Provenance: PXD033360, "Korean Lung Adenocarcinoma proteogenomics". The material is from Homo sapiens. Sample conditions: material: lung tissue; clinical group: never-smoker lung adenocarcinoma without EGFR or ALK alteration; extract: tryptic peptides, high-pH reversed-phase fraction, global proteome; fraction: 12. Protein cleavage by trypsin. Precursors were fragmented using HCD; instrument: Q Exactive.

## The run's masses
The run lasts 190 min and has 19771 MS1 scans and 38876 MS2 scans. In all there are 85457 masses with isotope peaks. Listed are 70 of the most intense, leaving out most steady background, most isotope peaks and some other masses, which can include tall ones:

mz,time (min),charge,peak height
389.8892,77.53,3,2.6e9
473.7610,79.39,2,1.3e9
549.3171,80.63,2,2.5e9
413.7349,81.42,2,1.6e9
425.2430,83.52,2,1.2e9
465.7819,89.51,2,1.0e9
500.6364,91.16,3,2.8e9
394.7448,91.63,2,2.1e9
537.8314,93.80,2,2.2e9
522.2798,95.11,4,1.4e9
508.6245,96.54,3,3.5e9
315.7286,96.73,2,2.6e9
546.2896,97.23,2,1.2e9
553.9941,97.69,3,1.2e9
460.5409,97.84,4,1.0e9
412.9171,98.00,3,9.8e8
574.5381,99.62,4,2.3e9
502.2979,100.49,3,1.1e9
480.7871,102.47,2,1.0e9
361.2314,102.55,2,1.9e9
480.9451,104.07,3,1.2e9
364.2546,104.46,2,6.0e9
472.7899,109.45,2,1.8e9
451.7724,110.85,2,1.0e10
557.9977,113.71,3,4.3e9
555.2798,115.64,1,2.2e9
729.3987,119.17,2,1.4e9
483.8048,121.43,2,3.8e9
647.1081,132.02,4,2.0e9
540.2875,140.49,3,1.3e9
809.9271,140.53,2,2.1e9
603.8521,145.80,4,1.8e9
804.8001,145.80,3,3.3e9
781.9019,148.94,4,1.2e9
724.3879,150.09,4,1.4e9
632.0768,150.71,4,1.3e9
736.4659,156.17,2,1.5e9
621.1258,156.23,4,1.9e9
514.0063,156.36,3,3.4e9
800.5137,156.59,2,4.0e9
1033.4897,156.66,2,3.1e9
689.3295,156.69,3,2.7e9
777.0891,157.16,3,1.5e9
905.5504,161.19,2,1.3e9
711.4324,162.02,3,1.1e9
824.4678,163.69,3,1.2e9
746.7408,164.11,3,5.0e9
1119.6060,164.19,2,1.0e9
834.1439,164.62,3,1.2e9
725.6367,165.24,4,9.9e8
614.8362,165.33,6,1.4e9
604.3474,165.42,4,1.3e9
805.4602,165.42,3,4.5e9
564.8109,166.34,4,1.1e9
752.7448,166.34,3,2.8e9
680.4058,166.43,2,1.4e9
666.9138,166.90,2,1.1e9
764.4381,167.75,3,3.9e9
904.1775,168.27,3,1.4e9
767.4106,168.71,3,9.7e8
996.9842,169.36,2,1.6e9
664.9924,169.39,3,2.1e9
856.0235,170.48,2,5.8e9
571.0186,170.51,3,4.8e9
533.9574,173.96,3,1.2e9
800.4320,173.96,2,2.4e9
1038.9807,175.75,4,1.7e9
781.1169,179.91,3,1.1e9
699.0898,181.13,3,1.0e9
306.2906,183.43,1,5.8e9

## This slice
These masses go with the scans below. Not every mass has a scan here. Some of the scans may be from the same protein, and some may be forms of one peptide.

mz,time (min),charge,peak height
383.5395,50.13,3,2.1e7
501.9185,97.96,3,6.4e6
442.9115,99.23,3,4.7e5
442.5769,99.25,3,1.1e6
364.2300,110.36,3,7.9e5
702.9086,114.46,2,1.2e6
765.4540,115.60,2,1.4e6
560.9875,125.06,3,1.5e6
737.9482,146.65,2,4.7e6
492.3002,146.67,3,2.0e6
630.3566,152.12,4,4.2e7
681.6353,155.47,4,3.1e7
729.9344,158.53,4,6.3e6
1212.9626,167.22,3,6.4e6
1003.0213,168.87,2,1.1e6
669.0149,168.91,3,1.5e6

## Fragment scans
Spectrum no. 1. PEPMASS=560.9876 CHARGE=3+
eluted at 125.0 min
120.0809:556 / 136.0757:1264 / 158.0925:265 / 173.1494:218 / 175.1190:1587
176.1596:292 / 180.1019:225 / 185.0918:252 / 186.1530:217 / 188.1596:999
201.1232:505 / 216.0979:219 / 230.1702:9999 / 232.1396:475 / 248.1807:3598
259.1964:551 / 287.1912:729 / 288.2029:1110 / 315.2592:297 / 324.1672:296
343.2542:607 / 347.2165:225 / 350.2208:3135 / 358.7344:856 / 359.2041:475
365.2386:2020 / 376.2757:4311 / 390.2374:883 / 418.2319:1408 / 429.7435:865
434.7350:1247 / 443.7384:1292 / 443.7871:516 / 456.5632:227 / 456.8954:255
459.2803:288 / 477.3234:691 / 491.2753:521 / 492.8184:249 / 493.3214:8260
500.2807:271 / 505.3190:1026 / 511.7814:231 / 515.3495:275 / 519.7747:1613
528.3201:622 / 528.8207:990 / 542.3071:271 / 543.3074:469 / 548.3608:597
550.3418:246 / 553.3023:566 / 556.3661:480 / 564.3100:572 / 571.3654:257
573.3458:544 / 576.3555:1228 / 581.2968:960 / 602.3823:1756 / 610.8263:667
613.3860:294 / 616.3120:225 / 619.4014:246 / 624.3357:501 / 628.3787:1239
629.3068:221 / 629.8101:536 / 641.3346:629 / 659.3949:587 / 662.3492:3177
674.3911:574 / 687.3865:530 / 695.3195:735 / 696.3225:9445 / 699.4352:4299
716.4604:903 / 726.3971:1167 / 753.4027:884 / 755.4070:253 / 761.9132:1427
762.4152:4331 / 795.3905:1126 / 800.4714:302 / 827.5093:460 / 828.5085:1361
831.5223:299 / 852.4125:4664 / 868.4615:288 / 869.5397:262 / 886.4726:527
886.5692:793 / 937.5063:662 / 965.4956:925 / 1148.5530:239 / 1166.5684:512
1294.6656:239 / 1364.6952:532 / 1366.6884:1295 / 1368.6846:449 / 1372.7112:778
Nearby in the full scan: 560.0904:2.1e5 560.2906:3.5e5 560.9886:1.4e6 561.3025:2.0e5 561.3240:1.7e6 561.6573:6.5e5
Suggested sequence: [TMT6plex]-GMYDVGLPSRK[TMT6plex]
Reliability: 99%
Protein: UDP-N-acetylhexosamine pyrophosphorylase (UAP1, Q16222)
Fragment assignments:
  136.0757 Y immonium
  185.0918 internal PS
  230.1702 whole tag
  259.1964 a1
  287.1912 b1
  350.2208 y4-NH3++
  358.7344 y4++
  376.2757 y1
  390.2374 a2
  418.2319 b2
  443.7871 y6++
  493.3214 y7++
  515.3495 y2-NH3
  553.3023 a3
  581.2968 b3
  602.3823 y3-NH3
  696.3225 b4
  699.4352 y4-NH3
  716.4604 y4
  795.3905 b5
  852.4125 b6
  869.5397 y6-NH3
  886.5692 y6
  937.5063 a7
  965.4956 b7

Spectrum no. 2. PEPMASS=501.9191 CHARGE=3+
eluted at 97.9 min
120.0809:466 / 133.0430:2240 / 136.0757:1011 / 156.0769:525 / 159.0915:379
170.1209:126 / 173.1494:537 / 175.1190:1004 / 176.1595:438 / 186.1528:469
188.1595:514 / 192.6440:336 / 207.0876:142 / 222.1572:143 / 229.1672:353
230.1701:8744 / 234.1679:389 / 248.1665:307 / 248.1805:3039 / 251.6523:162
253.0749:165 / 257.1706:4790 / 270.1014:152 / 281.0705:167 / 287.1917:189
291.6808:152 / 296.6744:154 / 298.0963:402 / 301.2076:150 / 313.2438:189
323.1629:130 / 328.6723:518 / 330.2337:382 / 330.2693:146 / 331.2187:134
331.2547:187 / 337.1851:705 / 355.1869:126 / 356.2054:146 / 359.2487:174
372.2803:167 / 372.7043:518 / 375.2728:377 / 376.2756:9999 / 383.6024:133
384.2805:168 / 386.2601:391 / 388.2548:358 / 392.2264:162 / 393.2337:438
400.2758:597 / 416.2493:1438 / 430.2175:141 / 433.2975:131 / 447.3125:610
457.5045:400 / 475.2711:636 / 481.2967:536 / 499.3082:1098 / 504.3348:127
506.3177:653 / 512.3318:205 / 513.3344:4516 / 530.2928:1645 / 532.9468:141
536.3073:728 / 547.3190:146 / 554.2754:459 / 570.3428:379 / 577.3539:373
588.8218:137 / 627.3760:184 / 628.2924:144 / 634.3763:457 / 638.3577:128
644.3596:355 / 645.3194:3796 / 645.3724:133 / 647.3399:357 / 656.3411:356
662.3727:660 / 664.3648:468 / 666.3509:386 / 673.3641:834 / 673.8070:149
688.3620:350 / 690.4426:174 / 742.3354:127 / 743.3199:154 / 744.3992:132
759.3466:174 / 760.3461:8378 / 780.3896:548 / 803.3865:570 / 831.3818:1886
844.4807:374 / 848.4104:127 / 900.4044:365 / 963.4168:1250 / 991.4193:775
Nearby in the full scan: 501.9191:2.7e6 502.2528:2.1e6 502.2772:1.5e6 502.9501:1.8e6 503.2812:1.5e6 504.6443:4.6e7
Suggested sequence: [TMT6plex]-WNDDAC[Carbamidomethyl]HK[TMT6plex]
Reliability: 99%
Protein: L-selectin (SELL, P14151)
Fragment assignments:
  133.0430 C(cam) immonium
  159.0915 W immonium
  230.1701 whole tag
  257.1706 y2++
  270.1014 internal C[Carbamidomethyl]H-CO
  298.0963 internal C[Carbamidomethyl]H
  328.6723 y3-NH3++
  337.1851 y3++
  359.2487 y1-NH3
  372.7043 y4++
  376.2756 y1
  388.2548 a1
  416.2493 b1
  430.2175 y5++
  513.3344 y2
  530.2928 b2
  628.2924 b3-NH3
  645.3194 b3
  656.3411 y3-NH3
  673.3641 y3
  742.3354 b4-H2O
  743.3199 b4-NH3
  744.3992 y4
  760.3461 b4
  803.3865 a5
  831.3818 b5
  963.4168 a6
  991.4193 b6

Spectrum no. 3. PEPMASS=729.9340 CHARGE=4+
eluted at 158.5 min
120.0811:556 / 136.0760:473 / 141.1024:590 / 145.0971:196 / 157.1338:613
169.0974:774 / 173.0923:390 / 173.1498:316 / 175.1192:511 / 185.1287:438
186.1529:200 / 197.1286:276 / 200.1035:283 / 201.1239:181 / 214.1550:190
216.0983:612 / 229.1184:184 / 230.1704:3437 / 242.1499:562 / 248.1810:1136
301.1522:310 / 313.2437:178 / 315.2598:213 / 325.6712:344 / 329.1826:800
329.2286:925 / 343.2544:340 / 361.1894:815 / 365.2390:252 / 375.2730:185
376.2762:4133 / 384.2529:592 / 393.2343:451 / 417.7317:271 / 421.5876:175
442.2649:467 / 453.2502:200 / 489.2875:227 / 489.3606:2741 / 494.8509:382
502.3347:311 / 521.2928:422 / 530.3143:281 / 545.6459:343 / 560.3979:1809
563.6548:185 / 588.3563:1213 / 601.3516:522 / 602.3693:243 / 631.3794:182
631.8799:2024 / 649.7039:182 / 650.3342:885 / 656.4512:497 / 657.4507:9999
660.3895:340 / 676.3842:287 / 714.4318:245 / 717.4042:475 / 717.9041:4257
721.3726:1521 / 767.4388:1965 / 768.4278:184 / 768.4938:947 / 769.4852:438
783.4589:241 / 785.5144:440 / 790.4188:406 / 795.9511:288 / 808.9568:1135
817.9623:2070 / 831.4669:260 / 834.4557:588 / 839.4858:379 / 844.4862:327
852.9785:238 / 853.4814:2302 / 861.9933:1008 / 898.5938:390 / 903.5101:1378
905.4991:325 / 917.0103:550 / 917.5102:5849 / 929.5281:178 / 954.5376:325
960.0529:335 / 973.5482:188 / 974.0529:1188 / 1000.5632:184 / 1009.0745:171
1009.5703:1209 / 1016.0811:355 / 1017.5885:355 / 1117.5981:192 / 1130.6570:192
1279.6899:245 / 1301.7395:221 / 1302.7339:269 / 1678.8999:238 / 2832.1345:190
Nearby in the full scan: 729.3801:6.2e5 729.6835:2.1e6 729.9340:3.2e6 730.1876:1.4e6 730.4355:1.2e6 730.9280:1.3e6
Suggested sequence: [TMT6plex]-YQEALAK[TMT6plex]GDVTAQIALQPALK[TMT6plex] selected as M+1
Reliability: 99%
Protein: Superoxide dismutase [Mn], mitochondrial (SOD2, P04179)
Fragment assignments:
  136.0760 Y immonium
  141.1024 internal PA-CO
  145.0971 internal TA-CO
  157.1338 internal AL-CO
  169.0974 internal PA
  173.0923 internal TA
  185.1287 internal AL
  200.1035 internal AQ
  201.1239 internal VT
  214.1550 internal QI-CO
  230.1704 whole tag
  242.1499 internal QI
  301.1522 internal TAQ
  329.2286 y4++
  365.2390 a1
  376.2762 y1
  393.2343 b1
  489.3606 y2
  521.2928 b2
  530.3143 internal K[TMT6plex]GD
  560.3979 y3
  601.3516 internal AK[TMT6plex]GD
  631.8799 b7++
  650.3342 b3
  657.4507 y4
  660.3895 b8++
  717.9041 b9++
  721.3726 b4
  767.4388 b10++
  785.5144 y5
  808.9568 b11-H2O++
  817.9623 b11++
  834.4557 b5
  853.4814 b12++
  898.5938 y6
  905.4991 b6
  917.5102 b13++
  974.0529 b14++
  1000.5632 b15-H2O++
  1009.5703 b15++

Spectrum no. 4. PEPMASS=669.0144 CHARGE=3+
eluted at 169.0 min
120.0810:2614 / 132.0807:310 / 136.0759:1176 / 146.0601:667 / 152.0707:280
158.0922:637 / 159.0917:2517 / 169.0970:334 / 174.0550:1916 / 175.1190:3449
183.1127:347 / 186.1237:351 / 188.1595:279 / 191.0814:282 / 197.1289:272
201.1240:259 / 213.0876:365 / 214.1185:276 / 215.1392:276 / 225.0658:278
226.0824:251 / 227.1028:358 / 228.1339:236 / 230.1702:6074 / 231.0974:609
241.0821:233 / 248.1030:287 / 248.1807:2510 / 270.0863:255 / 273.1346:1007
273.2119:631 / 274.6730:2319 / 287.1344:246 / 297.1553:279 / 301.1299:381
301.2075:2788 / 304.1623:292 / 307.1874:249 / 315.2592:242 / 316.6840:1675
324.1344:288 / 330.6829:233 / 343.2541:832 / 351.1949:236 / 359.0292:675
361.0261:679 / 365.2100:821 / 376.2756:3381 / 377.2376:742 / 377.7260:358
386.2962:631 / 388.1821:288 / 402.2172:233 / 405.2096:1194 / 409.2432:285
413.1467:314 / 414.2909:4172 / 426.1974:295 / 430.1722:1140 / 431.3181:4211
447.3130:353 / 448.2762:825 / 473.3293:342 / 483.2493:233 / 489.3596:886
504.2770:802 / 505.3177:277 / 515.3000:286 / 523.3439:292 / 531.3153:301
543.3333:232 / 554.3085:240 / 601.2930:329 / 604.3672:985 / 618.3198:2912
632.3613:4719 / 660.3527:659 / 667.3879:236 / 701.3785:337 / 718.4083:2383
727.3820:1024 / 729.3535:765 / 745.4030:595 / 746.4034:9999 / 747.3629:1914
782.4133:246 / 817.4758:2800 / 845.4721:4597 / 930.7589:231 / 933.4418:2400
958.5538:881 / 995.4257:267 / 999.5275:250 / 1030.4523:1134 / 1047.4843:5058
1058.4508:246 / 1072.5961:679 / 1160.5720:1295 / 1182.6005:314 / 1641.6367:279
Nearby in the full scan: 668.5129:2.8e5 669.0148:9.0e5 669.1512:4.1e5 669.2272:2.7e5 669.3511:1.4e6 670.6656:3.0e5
Suggested sequence: [TMT6plex]-AIW[Dioxidation]NVINWENVTER
Reliability: 90%
Protein: Superoxide dismutase [Mn], mitochondrial (SOD2, P04179)
Fragment assignments:
  158.0922 y1-NH3
  159.0917 W immonium
  175.1190 y1
  183.1127 internal VT-H2O
  186.1237 internal NV-CO
  201.1240 internal VT
  213.0876 internal TE-H2O
  214.1185 internal NV
  228.1339 internal IN
  230.1702 whole tag
  231.0974 internal TE
  273.1346 internal NW-CO
  273.2119 a1
  287.1344 y2-NH3
  301.1299 internal NW
  301.2075 b1
  304.1623 y2
  386.2962 a2
  388.1821 y3-NH3
  405.2096 y3
  414.2909 b2
  430.1722 internal NWE
  504.2770 y4
  601.2930 y5-NH3
  604.3672 a3
  618.3198 y5
  632.3613 b3
  718.4083 a4
  729.3535 y6-H2O
  746.4034 b4
  747.3629 y6
  817.4758 a5
  845.4721 b5
  933.4418 y7
  958.5538 b6
  1030.4523 y8-NH3
  1047.4843 y8
  1072.5961 b7
  1160.5720 y9

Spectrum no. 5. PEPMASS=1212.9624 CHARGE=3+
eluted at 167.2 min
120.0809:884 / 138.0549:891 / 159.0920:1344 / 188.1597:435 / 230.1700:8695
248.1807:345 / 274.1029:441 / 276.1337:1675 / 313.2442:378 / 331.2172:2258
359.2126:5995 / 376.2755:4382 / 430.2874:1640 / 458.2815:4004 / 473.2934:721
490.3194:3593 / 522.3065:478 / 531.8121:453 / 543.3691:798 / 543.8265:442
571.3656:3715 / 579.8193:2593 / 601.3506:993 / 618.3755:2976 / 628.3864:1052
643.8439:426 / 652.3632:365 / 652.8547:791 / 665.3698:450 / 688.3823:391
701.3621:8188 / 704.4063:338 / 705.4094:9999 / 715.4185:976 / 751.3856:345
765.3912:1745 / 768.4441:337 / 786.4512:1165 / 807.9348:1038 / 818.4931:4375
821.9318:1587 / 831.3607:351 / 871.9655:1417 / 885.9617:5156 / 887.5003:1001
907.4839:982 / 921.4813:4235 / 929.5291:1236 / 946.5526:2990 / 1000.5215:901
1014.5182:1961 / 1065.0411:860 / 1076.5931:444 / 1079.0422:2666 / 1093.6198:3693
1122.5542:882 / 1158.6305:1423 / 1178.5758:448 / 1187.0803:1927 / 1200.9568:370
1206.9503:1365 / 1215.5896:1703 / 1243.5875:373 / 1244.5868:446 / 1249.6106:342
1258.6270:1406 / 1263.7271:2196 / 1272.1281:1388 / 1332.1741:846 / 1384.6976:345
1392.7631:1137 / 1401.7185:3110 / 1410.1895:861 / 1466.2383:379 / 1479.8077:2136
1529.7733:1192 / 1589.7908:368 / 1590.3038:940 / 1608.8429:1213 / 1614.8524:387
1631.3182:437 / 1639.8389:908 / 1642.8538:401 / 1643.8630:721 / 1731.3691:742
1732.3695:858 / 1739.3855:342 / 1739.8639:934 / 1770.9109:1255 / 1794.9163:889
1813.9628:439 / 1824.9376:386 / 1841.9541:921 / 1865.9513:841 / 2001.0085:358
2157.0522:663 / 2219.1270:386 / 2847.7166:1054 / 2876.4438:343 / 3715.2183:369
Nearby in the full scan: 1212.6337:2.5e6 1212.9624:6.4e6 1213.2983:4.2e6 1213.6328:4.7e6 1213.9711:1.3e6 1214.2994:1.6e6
Suggested sequence: [TMT6plex]-EVLGSATRDQDQLQAWESEGLFQISQNK[TMT6plex] selected as M+1
Reliability: 99%
Protein: UDP-N-acetylhexosamine pyrophosphorylase (UAP1, Q16222)
Fragment assignments:
  120.0809 F immonium
  159.0920 W immonium
  230.1700 whole tag
  274.1029 internal SEG
  276.1337 internal FQ
  331.2172 a1
  359.2126 b1
  376.2755 y1
  430.2874 a2
  458.2815 b2
  473.2934 y2-NH3
  490.3194 y2
  522.3065 b8++
  543.3691 a3
  571.3656 b3
  579.8193 b9++
  601.3506 y3-NH3
  618.3755 y3
  628.3864 b4
  643.8439 b10++
  688.3823 y4-NH3
  701.3621 b11++
  705.4094 y4
  715.4185 b5
  765.3912 b12++
  768.4441 b6-H2O
  786.4512 b6
  818.4931 y5
  821.9318 b13++
  885.9617 b14++
  887.5003 b7
  921.4813 b15++
  929.5291 y6-NH3
  946.5526 y6
  1014.5182 b16++
  1076.5931 y7-NH3
  1079.0422 b17++
  1093.6198 y7
  1122.5542 b18++
  1158.6305 b9
  1178.5758 b19-NH3++
  1187.0803 b19++
  1206.9503 precursor-NH3+++
  1215.5896 b20++
  1263.7271 y9
  1272.1281 b21++
  1384.6976 b11-NH3
  1392.7631 y10
  1401.7185 b11
  1466.2383 b24++
  1479.8077 y11
  1529.7733 b12
  1589.7908 y26++
  1590.3038 y26++ M+1
  1608.8429 y12
  1642.8538 b13
  1643.8630 b13 M+1
  1770.9109 b14
  1794.9163 y13
  1813.9628 a15
  1824.9376 b15-NH3
  1841.9541 b15
  1865.9513 y14

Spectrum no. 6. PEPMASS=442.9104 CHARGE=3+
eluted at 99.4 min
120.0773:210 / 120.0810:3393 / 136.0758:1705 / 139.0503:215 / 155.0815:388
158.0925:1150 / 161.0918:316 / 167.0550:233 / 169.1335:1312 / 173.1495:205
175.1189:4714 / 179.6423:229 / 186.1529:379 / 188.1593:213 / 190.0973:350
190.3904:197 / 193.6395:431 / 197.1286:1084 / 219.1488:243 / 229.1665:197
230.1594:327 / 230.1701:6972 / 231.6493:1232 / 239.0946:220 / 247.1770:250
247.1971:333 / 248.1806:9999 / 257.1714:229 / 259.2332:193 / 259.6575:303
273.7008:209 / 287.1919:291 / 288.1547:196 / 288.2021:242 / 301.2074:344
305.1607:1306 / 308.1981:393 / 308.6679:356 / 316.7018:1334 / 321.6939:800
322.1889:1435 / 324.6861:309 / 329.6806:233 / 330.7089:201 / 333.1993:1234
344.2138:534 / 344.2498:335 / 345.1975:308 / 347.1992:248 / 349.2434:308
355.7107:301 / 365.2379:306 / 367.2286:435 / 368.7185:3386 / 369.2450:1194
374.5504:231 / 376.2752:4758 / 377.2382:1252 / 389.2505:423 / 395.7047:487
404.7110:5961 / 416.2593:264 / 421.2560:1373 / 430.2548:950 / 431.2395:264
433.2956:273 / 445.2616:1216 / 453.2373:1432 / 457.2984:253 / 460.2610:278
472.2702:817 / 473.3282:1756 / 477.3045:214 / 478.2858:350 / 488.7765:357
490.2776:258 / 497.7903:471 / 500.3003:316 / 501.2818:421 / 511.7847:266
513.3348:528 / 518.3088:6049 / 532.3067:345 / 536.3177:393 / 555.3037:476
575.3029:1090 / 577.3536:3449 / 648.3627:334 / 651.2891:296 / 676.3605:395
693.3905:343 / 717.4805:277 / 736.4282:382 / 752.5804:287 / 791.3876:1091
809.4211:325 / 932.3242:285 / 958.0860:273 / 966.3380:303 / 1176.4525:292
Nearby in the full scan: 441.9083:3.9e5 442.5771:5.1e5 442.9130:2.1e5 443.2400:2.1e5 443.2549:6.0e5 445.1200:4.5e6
Suggested sequence: [TMT6plex]-RYGSDPVFR selected as M+1
Reliability: 99%
Protein: Tetratricopeptide repeat protein 21B (TTC21B, Q7Z4L5)
Fragment assignments:
  120.0810 F immonium
  136.0758 Y immonium
  158.0925 y1-NH3
  175.1189 y1
  193.6395 b1++
  230.1701 whole tag
  259.6575 y4++
  305.1607 y2-NH3
  322.1889 y2
  347.1992 b4++
  395.7047 b5-H2O++
  404.7110 b5++
  421.2560 y3
  453.2373 b6++
  500.3003 y4-H2O
  501.2818 y4-NH3
  518.3088 y4
  532.3067 b2-NH3
  676.3605 b4-NH3
  693.3905 b4
  791.3876 b5-NH3

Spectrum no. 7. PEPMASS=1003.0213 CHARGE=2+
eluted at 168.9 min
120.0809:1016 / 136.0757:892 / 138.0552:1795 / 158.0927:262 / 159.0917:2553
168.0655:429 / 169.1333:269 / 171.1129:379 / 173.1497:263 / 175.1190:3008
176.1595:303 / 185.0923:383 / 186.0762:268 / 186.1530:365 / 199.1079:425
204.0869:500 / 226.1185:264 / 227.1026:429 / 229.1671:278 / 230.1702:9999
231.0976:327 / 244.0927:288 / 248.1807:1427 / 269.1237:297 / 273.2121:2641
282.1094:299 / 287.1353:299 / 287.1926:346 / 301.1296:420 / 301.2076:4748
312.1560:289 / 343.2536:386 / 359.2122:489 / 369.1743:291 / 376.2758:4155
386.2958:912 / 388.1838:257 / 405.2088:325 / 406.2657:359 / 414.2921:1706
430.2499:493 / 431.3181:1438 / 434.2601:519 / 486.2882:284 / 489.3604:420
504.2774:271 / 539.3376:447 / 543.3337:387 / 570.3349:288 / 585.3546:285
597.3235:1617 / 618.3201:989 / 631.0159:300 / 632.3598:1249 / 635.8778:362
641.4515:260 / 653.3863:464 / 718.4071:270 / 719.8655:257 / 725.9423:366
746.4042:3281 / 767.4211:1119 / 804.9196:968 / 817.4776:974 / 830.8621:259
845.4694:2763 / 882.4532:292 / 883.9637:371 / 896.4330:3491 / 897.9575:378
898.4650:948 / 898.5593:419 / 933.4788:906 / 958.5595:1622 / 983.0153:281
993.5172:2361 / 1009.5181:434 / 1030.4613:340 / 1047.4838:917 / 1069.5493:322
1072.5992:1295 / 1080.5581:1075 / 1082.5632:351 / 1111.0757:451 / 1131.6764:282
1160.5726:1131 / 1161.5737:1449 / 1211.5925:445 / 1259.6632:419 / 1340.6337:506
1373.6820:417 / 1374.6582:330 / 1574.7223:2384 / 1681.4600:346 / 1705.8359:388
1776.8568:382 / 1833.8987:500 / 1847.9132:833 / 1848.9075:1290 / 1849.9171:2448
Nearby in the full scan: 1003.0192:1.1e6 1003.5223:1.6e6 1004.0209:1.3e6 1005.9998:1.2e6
Same neutral mass as scan 4, in a different charge state and at about the same time. Recurring here: that scan's b6, b7, y1, y3, y4, y5, y8 and y9.
Suggested sequence: [TMT6plex]-AIW[Dioxidation]NVINWENVTER
Reliability: 90%
Protein: Superoxide dismutase [Mn], mitochondrial (SOD2, P04179)
Fragment assignments:
  158.0927 y1-NH3
  159.0917 W immonium
  175.1190 y1
  230.1702 whole tag
  273.2121 a1
  287.1353 y2-NH3
  301.2076 b1
  386.2958 a2
  388.1838 y3-NH3
  405.2088 y3
  414.2921 b2
  504.2774 y4
  618.3201 y5
  632.3598 b3
  718.4071 a4
  746.4042 b4
  817.4776 a5
  845.4694 b5
  958.5595 b6
  1030.4613 y8-NH3
  1047.4838 y8
  1072.5992 b7
  1160.5726 y9
  1161.5737 y9 M+1
  1373.6820 y11
  1574.7223 y12-NH3

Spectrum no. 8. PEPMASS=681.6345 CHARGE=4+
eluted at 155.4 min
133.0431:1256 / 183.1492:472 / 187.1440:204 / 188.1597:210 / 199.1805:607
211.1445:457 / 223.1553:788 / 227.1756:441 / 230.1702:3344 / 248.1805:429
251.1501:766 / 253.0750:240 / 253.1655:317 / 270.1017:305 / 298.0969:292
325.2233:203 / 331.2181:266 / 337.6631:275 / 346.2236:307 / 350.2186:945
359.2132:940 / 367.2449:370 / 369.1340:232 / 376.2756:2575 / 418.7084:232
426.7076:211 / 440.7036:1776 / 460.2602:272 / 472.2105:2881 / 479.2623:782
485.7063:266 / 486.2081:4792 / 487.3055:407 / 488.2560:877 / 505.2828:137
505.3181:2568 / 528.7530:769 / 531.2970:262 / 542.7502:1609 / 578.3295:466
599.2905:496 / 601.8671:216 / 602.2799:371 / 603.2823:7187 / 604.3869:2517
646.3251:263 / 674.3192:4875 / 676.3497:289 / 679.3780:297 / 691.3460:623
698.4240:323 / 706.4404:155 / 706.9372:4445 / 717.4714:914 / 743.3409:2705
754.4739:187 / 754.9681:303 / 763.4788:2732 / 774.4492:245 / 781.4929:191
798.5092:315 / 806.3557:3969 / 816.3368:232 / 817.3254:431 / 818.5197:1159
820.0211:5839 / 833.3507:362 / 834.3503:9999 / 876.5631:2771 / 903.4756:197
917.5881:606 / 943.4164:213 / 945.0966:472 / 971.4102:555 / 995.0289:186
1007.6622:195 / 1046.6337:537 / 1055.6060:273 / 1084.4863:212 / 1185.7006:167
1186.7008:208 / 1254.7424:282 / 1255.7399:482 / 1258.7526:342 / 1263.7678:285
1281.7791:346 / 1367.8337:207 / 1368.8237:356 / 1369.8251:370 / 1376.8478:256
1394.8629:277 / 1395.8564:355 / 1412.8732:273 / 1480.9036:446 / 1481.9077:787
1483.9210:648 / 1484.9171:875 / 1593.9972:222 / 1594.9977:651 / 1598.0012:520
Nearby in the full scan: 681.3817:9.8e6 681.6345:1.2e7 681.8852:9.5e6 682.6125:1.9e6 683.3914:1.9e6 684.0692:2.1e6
Suggested sequence: [TMT6plex]-EEDAC[Carbamidomethyl]HLIIPLREVTIVEK[TMT6plex] selected as M+1
Reliability: 99%
Protein: TBC1 domain family member 9B (TBC1D9B, Q66K14)
Fragment assignments:
  133.0431 C(cam) immonium
  183.1492 internal IP-CO
  199.1805 internal LI-CO
  211.1445 internal IP
  223.1553 internal HL-CO
  227.1756 internal LI
  230.1702 whole tag
  251.1501 internal HL
  253.1655 y2++
  270.1017 internal C[Carbamidomethyl]H-CO
  298.0969 internal C[Carbamidomethyl]H
  331.2181 a1
  359.2132 b1
  367.2449 internal PLR
  369.1340 internal AC[Carbamidomethyl]H
  376.2756 y1
  460.2602 a2
  486.2081 b6++
  487.3055 y2-H2O
  488.2560 b2
  505.3181 y2
  542.7502 b7++
  599.2905 b8++
  601.8671 y8++
  603.2823 b3
  604.3869 y3
  646.3251 a4
  674.3192 b4
  698.4240 y10-NH3++
  706.9372 y10++
  717.4714 y4
  754.4739 y11-H2O++
  754.9681 y11-NH3++
  763.4788 y11++
  806.3557 a5
  816.3368 b5-H2O
  818.5197 y5
  820.0211 y12++
  834.3503 b5
  876.5631 y13++
  903.4756 b13++
  917.5881 y6
  943.4164 a6
  945.0966 y14++
  971.4102 b6
  995.0289 b15-NH3++
  1046.6337 y7
  1084.4863 b7
  1185.7006 y8-NH3
  1186.7008 y8-NH3 M+1
  1394.8629 y10-H2O
  1395.8564 y10-H2O M+1
  1412.8732 y10

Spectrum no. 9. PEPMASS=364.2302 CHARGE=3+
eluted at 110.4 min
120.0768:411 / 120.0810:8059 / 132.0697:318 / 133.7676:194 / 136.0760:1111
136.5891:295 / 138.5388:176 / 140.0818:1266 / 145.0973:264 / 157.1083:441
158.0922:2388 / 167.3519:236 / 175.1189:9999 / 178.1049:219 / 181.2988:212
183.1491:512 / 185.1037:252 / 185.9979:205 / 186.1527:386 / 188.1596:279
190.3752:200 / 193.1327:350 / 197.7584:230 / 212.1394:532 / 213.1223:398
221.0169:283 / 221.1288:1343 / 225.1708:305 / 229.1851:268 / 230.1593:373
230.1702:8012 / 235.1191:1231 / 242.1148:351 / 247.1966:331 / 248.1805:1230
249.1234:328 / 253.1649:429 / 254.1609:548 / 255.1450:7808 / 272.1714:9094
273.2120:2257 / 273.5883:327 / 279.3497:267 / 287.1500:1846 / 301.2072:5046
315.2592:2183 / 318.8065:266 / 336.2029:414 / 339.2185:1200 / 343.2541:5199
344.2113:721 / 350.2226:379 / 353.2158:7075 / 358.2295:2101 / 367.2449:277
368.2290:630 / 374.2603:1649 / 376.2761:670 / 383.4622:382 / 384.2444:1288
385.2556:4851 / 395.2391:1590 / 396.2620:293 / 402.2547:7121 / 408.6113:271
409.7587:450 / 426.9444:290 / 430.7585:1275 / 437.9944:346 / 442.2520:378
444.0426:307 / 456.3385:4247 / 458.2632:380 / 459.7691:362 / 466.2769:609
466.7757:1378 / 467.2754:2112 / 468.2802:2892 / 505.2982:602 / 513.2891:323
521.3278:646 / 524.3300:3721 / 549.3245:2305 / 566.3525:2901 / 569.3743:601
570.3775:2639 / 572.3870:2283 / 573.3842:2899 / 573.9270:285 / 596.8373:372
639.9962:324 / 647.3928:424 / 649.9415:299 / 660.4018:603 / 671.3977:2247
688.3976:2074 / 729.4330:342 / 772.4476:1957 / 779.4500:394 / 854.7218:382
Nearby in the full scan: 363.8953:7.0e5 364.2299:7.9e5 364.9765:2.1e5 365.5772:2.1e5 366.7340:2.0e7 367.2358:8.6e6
Suggested sequence: [TMT6plex]-ATFRLPR selected as M+1
Reliability: 98%
Protein: TBC1 domain family member 9B (TBC1D9B, Q66K14)
Fragment assignments:
  120.0810 F immonium
  136.5891 y2++
  157.1083 y1-H2O
  158.0922 y1-NH3
  175.1189 y1
  193.1327 y3++
  221.1288 internal TF-CO
  230.1702 whole tag
  249.1234 internal TF
  254.1609 y2-H2O
  255.1450 y2-NH3
  272.1714 y2
  273.2120 a1
  301.2072 b1
  336.2029 y5-NH3++
  344.2113 b4-H2O++
  353.2158 b4++
  367.2449 y3-H2O
  368.2290 y3-NH3
  374.2603 a2
  384.2444 b2-H2O
  385.2556 y3
  395.2391 y6++
  402.2547 b2
  409.7587 b5++
  521.3278 a3
  524.3300 y4-NH3
  549.3245 b3
  671.3977 y5-NH3
  688.3976 b4-NH3
  772.4476 y6-NH3

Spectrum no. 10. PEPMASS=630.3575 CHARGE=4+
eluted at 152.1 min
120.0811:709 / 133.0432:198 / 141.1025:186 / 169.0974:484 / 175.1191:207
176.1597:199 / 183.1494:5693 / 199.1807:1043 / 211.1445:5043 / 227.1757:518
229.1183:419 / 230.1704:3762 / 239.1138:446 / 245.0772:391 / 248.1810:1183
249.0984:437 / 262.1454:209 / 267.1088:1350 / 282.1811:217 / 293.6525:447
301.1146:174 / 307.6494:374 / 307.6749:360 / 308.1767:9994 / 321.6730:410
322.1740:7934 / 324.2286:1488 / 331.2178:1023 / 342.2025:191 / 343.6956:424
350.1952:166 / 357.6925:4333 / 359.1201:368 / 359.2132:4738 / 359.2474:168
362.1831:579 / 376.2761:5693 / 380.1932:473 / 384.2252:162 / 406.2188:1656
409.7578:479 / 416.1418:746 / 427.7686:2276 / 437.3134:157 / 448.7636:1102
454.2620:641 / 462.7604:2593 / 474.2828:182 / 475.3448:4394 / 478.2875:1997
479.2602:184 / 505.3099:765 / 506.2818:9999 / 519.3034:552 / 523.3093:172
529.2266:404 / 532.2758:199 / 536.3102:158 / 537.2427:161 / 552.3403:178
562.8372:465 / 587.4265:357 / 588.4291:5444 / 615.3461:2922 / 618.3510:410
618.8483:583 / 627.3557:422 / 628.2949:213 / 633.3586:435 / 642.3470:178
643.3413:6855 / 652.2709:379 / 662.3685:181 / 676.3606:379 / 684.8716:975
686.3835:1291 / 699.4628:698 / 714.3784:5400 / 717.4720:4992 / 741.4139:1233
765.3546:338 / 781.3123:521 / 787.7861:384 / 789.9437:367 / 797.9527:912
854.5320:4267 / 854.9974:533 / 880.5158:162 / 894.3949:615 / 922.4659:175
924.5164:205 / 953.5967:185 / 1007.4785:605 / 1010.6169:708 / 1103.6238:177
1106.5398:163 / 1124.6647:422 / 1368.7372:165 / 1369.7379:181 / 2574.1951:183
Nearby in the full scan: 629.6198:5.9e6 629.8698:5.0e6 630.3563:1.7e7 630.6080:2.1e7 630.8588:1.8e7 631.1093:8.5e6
Suggested sequence: [TMT6plex]-EFHAPLIIDENGVHELVK[TMT6plex]
Reliability: 99%
Protein: UDP-N-acetylhexosamine pyrophosphorylase (UAP1, Q16222)
Fragment assignments:
  120.0811 F immonium
  141.1025 internal AP-CO
  169.0974 internal AP
  183.1494 internal PL-CO
  199.1807 internal LI-CO
  211.1445 internal PL
  227.1757 internal LI
  229.1183 internal ID
  230.1704 whole tag
  239.1138 internal HE-CO
  245.0772 internal DE
  249.0984 internal HE-H2O
  267.1088 internal HE
  282.1811 internal APL
  301.1146 internal ENG
  322.1740 b3++
  324.2286 internal PLI
  331.2178 a1
  342.2025 internal IID
  357.6925 b4++
  359.1201 internal DEN
  359.2132 b1
  359.2474 y1-NH3
  362.1831 internal HEL-H2O
  376.2761 y1
  380.1932 internal HEL
  406.2188 b5++
  416.1418 internal DENG
  427.7686 y5++
  437.3134 internal PLII
  462.7604 b6++
  475.3448 y2
  478.2875 a2
  479.2602 internal VHEL
  506.2818 b2
  519.3034 b7++
  552.3403 internal PLIID
  562.8372 y8++
  588.4291 y3
  615.3461 a3
  618.3510 y9-H2O++
  618.8483 y9-NH3++
  627.3557 y9++
  633.3586 b9++
  643.3413 b3
  676.3606 y10-NH3++
  684.8716 y10++
  686.3835 a4
  699.4628 y4-H2O
  714.3784 b4
  717.4720 y4
  741.4139 y11++
  797.9527 y12++
  854.5320 y5
  924.5164 b6
  953.5967 y6
  1010.6169 y7
  1124.6647 y8
  1368.7372 y10
  1369.7379 y10 M+1

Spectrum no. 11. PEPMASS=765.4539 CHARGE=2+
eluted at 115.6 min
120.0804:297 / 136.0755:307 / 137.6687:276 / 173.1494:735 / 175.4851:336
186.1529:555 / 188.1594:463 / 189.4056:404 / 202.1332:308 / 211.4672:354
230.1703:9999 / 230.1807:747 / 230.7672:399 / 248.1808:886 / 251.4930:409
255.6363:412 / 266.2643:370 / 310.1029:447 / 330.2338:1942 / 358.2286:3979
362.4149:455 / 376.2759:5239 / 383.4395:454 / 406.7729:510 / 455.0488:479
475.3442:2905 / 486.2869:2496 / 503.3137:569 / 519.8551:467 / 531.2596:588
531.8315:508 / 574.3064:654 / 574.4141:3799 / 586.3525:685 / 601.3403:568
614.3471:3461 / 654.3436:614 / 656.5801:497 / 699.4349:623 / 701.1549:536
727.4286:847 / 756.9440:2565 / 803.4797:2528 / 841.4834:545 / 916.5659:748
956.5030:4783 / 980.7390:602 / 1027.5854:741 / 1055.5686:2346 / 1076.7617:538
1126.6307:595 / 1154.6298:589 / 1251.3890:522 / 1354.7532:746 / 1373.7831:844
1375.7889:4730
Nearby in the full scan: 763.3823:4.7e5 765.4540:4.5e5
Suggested sequence: [TMT6plex]-QQQLNDVVK[TMT6plex]
Reliability: 99%
Protein: Coilin (COIL, P38432)
Fragment assignments:
  230.1703 whole tag
  330.2338 a1
  358.2286 b1
  376.2759 y1
  475.3442 y2
  486.2869 b2
  574.4141 y3
  586.3525 a3
  614.3471 b3
  699.4349 a4
  727.4286 b4
  756.9440 precursor-NH3++
  803.4797 y5
  841.4834 b5
  916.5659 y6
  956.5030 b6
  1055.5686 b7
  1154.6298 b8

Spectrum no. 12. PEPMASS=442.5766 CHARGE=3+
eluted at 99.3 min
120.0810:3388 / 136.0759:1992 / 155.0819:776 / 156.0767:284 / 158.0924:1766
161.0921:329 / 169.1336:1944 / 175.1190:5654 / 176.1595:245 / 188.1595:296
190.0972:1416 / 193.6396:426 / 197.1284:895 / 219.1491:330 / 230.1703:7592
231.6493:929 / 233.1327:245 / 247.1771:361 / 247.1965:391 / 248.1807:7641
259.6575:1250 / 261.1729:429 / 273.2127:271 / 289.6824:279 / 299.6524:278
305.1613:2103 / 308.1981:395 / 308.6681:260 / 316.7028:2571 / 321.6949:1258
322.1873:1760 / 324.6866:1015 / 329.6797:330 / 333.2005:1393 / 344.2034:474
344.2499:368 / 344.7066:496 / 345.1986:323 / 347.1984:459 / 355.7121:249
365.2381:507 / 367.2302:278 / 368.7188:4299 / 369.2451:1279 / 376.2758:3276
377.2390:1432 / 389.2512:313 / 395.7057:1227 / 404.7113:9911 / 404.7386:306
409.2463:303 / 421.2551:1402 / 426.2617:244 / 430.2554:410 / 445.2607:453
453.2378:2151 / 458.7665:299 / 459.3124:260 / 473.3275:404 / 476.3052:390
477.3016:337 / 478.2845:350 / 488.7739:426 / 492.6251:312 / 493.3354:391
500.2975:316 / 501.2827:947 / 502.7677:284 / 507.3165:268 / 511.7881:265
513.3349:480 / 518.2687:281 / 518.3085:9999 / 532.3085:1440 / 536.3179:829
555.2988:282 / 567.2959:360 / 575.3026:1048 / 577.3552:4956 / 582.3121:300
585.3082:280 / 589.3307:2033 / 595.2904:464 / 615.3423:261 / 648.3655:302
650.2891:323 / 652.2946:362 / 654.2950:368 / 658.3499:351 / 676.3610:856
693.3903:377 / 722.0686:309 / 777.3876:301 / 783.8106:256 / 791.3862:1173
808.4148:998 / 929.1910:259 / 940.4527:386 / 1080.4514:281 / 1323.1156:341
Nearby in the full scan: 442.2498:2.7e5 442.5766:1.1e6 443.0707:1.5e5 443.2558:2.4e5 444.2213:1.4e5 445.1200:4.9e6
Suggested sequence: [TMT6plex]-RYGSDPVFR
Reliability: 99%
Protein: Tetratricopeptide repeat protein 21B (TTC21B, Q7Z4L5)
Fragment assignments:
  120.0810 F immonium
  136.0759 Y immonium
  158.0924 y1-NH3
  169.1336 internal PV-CO
  175.1190 y1
  193.6396 b1++
  197.1284 internal PV
  230.1703 whole tag
  259.6575 y4++
  305.1613 y2-NH3
  322.1873 y2
  347.1984 b4++
  395.7057 b5-H2O++
  404.7113 b5++
  421.2551 y3
  453.2378 b6++
  500.2975 y4-H2O
  501.2827 y4-NH3
  502.7677 b7++
  518.3085 y4
  532.3085 b2-NH3
  567.2959 b8-H2O++
  589.3307 b3-NH3
  676.3610 b4-NH3
  693.3903 b4
  777.3876 y7
  791.3862 b5-NH3
  808.4148 b5
  940.4527 y8

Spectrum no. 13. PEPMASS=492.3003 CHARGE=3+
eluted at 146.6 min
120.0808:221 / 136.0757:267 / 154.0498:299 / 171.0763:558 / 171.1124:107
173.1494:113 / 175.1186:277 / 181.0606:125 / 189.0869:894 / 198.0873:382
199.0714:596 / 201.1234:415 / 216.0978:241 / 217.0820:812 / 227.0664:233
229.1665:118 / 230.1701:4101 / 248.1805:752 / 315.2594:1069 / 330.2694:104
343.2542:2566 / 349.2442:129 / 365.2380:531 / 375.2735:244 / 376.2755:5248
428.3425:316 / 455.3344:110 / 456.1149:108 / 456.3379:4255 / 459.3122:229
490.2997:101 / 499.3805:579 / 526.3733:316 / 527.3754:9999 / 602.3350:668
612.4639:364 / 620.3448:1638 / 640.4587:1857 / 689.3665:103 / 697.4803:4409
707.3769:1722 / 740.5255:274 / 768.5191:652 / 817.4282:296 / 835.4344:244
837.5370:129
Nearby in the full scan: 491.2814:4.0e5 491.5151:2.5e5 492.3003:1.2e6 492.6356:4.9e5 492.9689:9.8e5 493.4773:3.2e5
Suggested sequence: [TMT6plex]-ILAIGASEDK[TMT6plex]
Reliability: 99%
Protein: Dihydrolipoyllysine-residue acetyltransferase component of pyruvate dehydrogenase complex, mitochondrial (DLAT, P10515)
Fragment assignments:
  171.1124 internal IG
  189.0869 internal SE-CO
  198.0873 internal GAS-H2O
  199.0714 internal SE-H2O
  216.0978 internal GAS
  217.0820 internal SE
  230.1701 whole tag
  315.2594 a1
  343.2542 b1
  376.2755 y1
  428.3425 a2
  456.3379 b2
  499.3805 a3
  527.3754 b3
  602.3350 y3-H2O
  612.4639 a4
  620.3448 y3
  640.4587 b4
  689.3665 y4-H2O
  697.4803 b5
  707.3769 y4
  740.5255 a6
  768.5191 b6
  817.4282 y6-H2O
  835.4344 y6
  837.5370 b7-H2O

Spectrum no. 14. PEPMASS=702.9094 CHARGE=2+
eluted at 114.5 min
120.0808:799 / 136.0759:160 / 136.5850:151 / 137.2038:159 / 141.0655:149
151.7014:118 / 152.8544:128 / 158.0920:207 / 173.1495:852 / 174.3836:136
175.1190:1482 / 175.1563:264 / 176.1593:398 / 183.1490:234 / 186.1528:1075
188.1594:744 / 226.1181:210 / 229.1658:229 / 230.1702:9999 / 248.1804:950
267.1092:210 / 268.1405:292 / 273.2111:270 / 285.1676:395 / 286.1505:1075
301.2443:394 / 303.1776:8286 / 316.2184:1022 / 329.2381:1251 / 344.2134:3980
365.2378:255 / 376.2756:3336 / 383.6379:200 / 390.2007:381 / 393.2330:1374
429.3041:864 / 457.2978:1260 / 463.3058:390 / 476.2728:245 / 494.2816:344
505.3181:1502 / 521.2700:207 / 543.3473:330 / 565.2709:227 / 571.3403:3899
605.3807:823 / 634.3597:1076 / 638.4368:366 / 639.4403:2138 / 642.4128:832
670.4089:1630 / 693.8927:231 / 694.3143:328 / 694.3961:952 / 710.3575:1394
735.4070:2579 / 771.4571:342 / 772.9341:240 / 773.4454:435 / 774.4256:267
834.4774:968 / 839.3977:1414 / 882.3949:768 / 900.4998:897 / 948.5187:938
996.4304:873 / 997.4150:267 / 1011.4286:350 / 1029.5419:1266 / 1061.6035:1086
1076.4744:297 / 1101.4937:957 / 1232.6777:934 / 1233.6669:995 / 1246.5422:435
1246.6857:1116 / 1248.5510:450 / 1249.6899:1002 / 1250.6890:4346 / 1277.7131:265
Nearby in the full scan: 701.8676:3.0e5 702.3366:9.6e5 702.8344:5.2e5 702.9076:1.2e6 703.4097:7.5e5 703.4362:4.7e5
Suggested sequence: [TMT6plex]-NLNVTEEK[TMT6plex]
Reliability: 99%
Protein: Superoxide dismutase [Mn], mitochondrial (SOD2, P04179)
Fragment assignments:
  230.1702 whole tag
  316.2184 a1
  344.2134 b1
  376.2756 y1
  429.3041 a2
  457.2978 b2
  505.3181 y2
  543.3473 a3
  571.3403 b3
  634.3597 y3
  642.4128 a4
  670.4089 b4
  694.3961 precursor-NH3++
  735.4070 y4
  771.4571 b5
  834.4774 y5
  900.4998 b6
  948.5187 y6
  1029.5419 b7
  1061.6035 y7

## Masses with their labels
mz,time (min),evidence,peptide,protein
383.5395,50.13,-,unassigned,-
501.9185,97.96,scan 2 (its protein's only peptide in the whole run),[TMT6plex]-WNDDAC[Carbamidomethyl]HK[TMT6plex],SELL (rests on one peptide)
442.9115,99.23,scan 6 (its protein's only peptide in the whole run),[TMT6plex]-RYGSDPVFR selected as M+1,TTC21B (rests on one peptide)
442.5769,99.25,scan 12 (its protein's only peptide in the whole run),[TMT6plex]-RYGSDPVFR,TTC21B (rests on one peptide)
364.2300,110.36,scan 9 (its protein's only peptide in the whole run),[TMT6plex]-ATFRLPR selected as M+1,TBC1D9B (rests on one peptide)
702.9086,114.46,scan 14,[TMT6plex]-NLNVTEEK[TMT6plex],SOD2
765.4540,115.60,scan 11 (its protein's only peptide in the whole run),[TMT6plex]-QQQLNDVVK[TMT6plex],COIL (rests on one peptide)
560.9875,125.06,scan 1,[TMT6plex]-GMYDVGLPSRK[TMT6plex],UAP1
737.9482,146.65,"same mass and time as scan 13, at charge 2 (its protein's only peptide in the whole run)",[TMT6plex]-ILAIGASEDK[TMT6plex],DLAT (rests on one peptide)
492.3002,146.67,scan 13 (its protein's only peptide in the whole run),[TMT6plex]-ILAIGASEDK[TMT6plex],DLAT (rests on one peptide)
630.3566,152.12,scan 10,[TMT6plex]-EFHAPLIIDENGVHELVK[TMT6plex],UAP1
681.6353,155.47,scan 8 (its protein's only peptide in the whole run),[TMT6plex]-EEDAC[Carbamidomethyl]HLIIPLREVTIVEK[TMT6plex] selected as M+1,TBC1D9B (rests on one peptide)
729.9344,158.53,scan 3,[TMT6plex]-YQEALAK[TMT6plex]GDVTAQIALQPALK[TMT6plex] selected as M+1,SOD2
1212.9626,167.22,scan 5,[TMT6plex]-EVLGSATRDQDQLQAWESEGLFQISQNK[TMT6plex] selected as M+1,UAP1
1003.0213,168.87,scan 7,[TMT6plex]-AIW[Dioxidation]NVINWENVTER,SOD2
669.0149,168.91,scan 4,[TMT6plex]-AIW[Dioxidation]NVINWENVTER,SOD2

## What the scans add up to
- Scans 1, 5 and 10: 3 peptides of UDP-N-acetylhexosamine pyrophosphorylase (UAP1, Q16222). These scans cover residues 75-102, 123-133 and 502-519 of its 522 residues.
- Scans 3, 4, 7 and 14: 3 peptides of Superoxide dismutase [Mn], mitochondrial (SOD2, P04179). These scans cover residues 61-89 and 203-216 of its 222 residues.
- Scans 8 and 9: 2 peptides of TBC1 domain family member 9B (TBC1D9B, Q66K14). These scans cover residues 292-298 and 336-354 of its 1250 residues.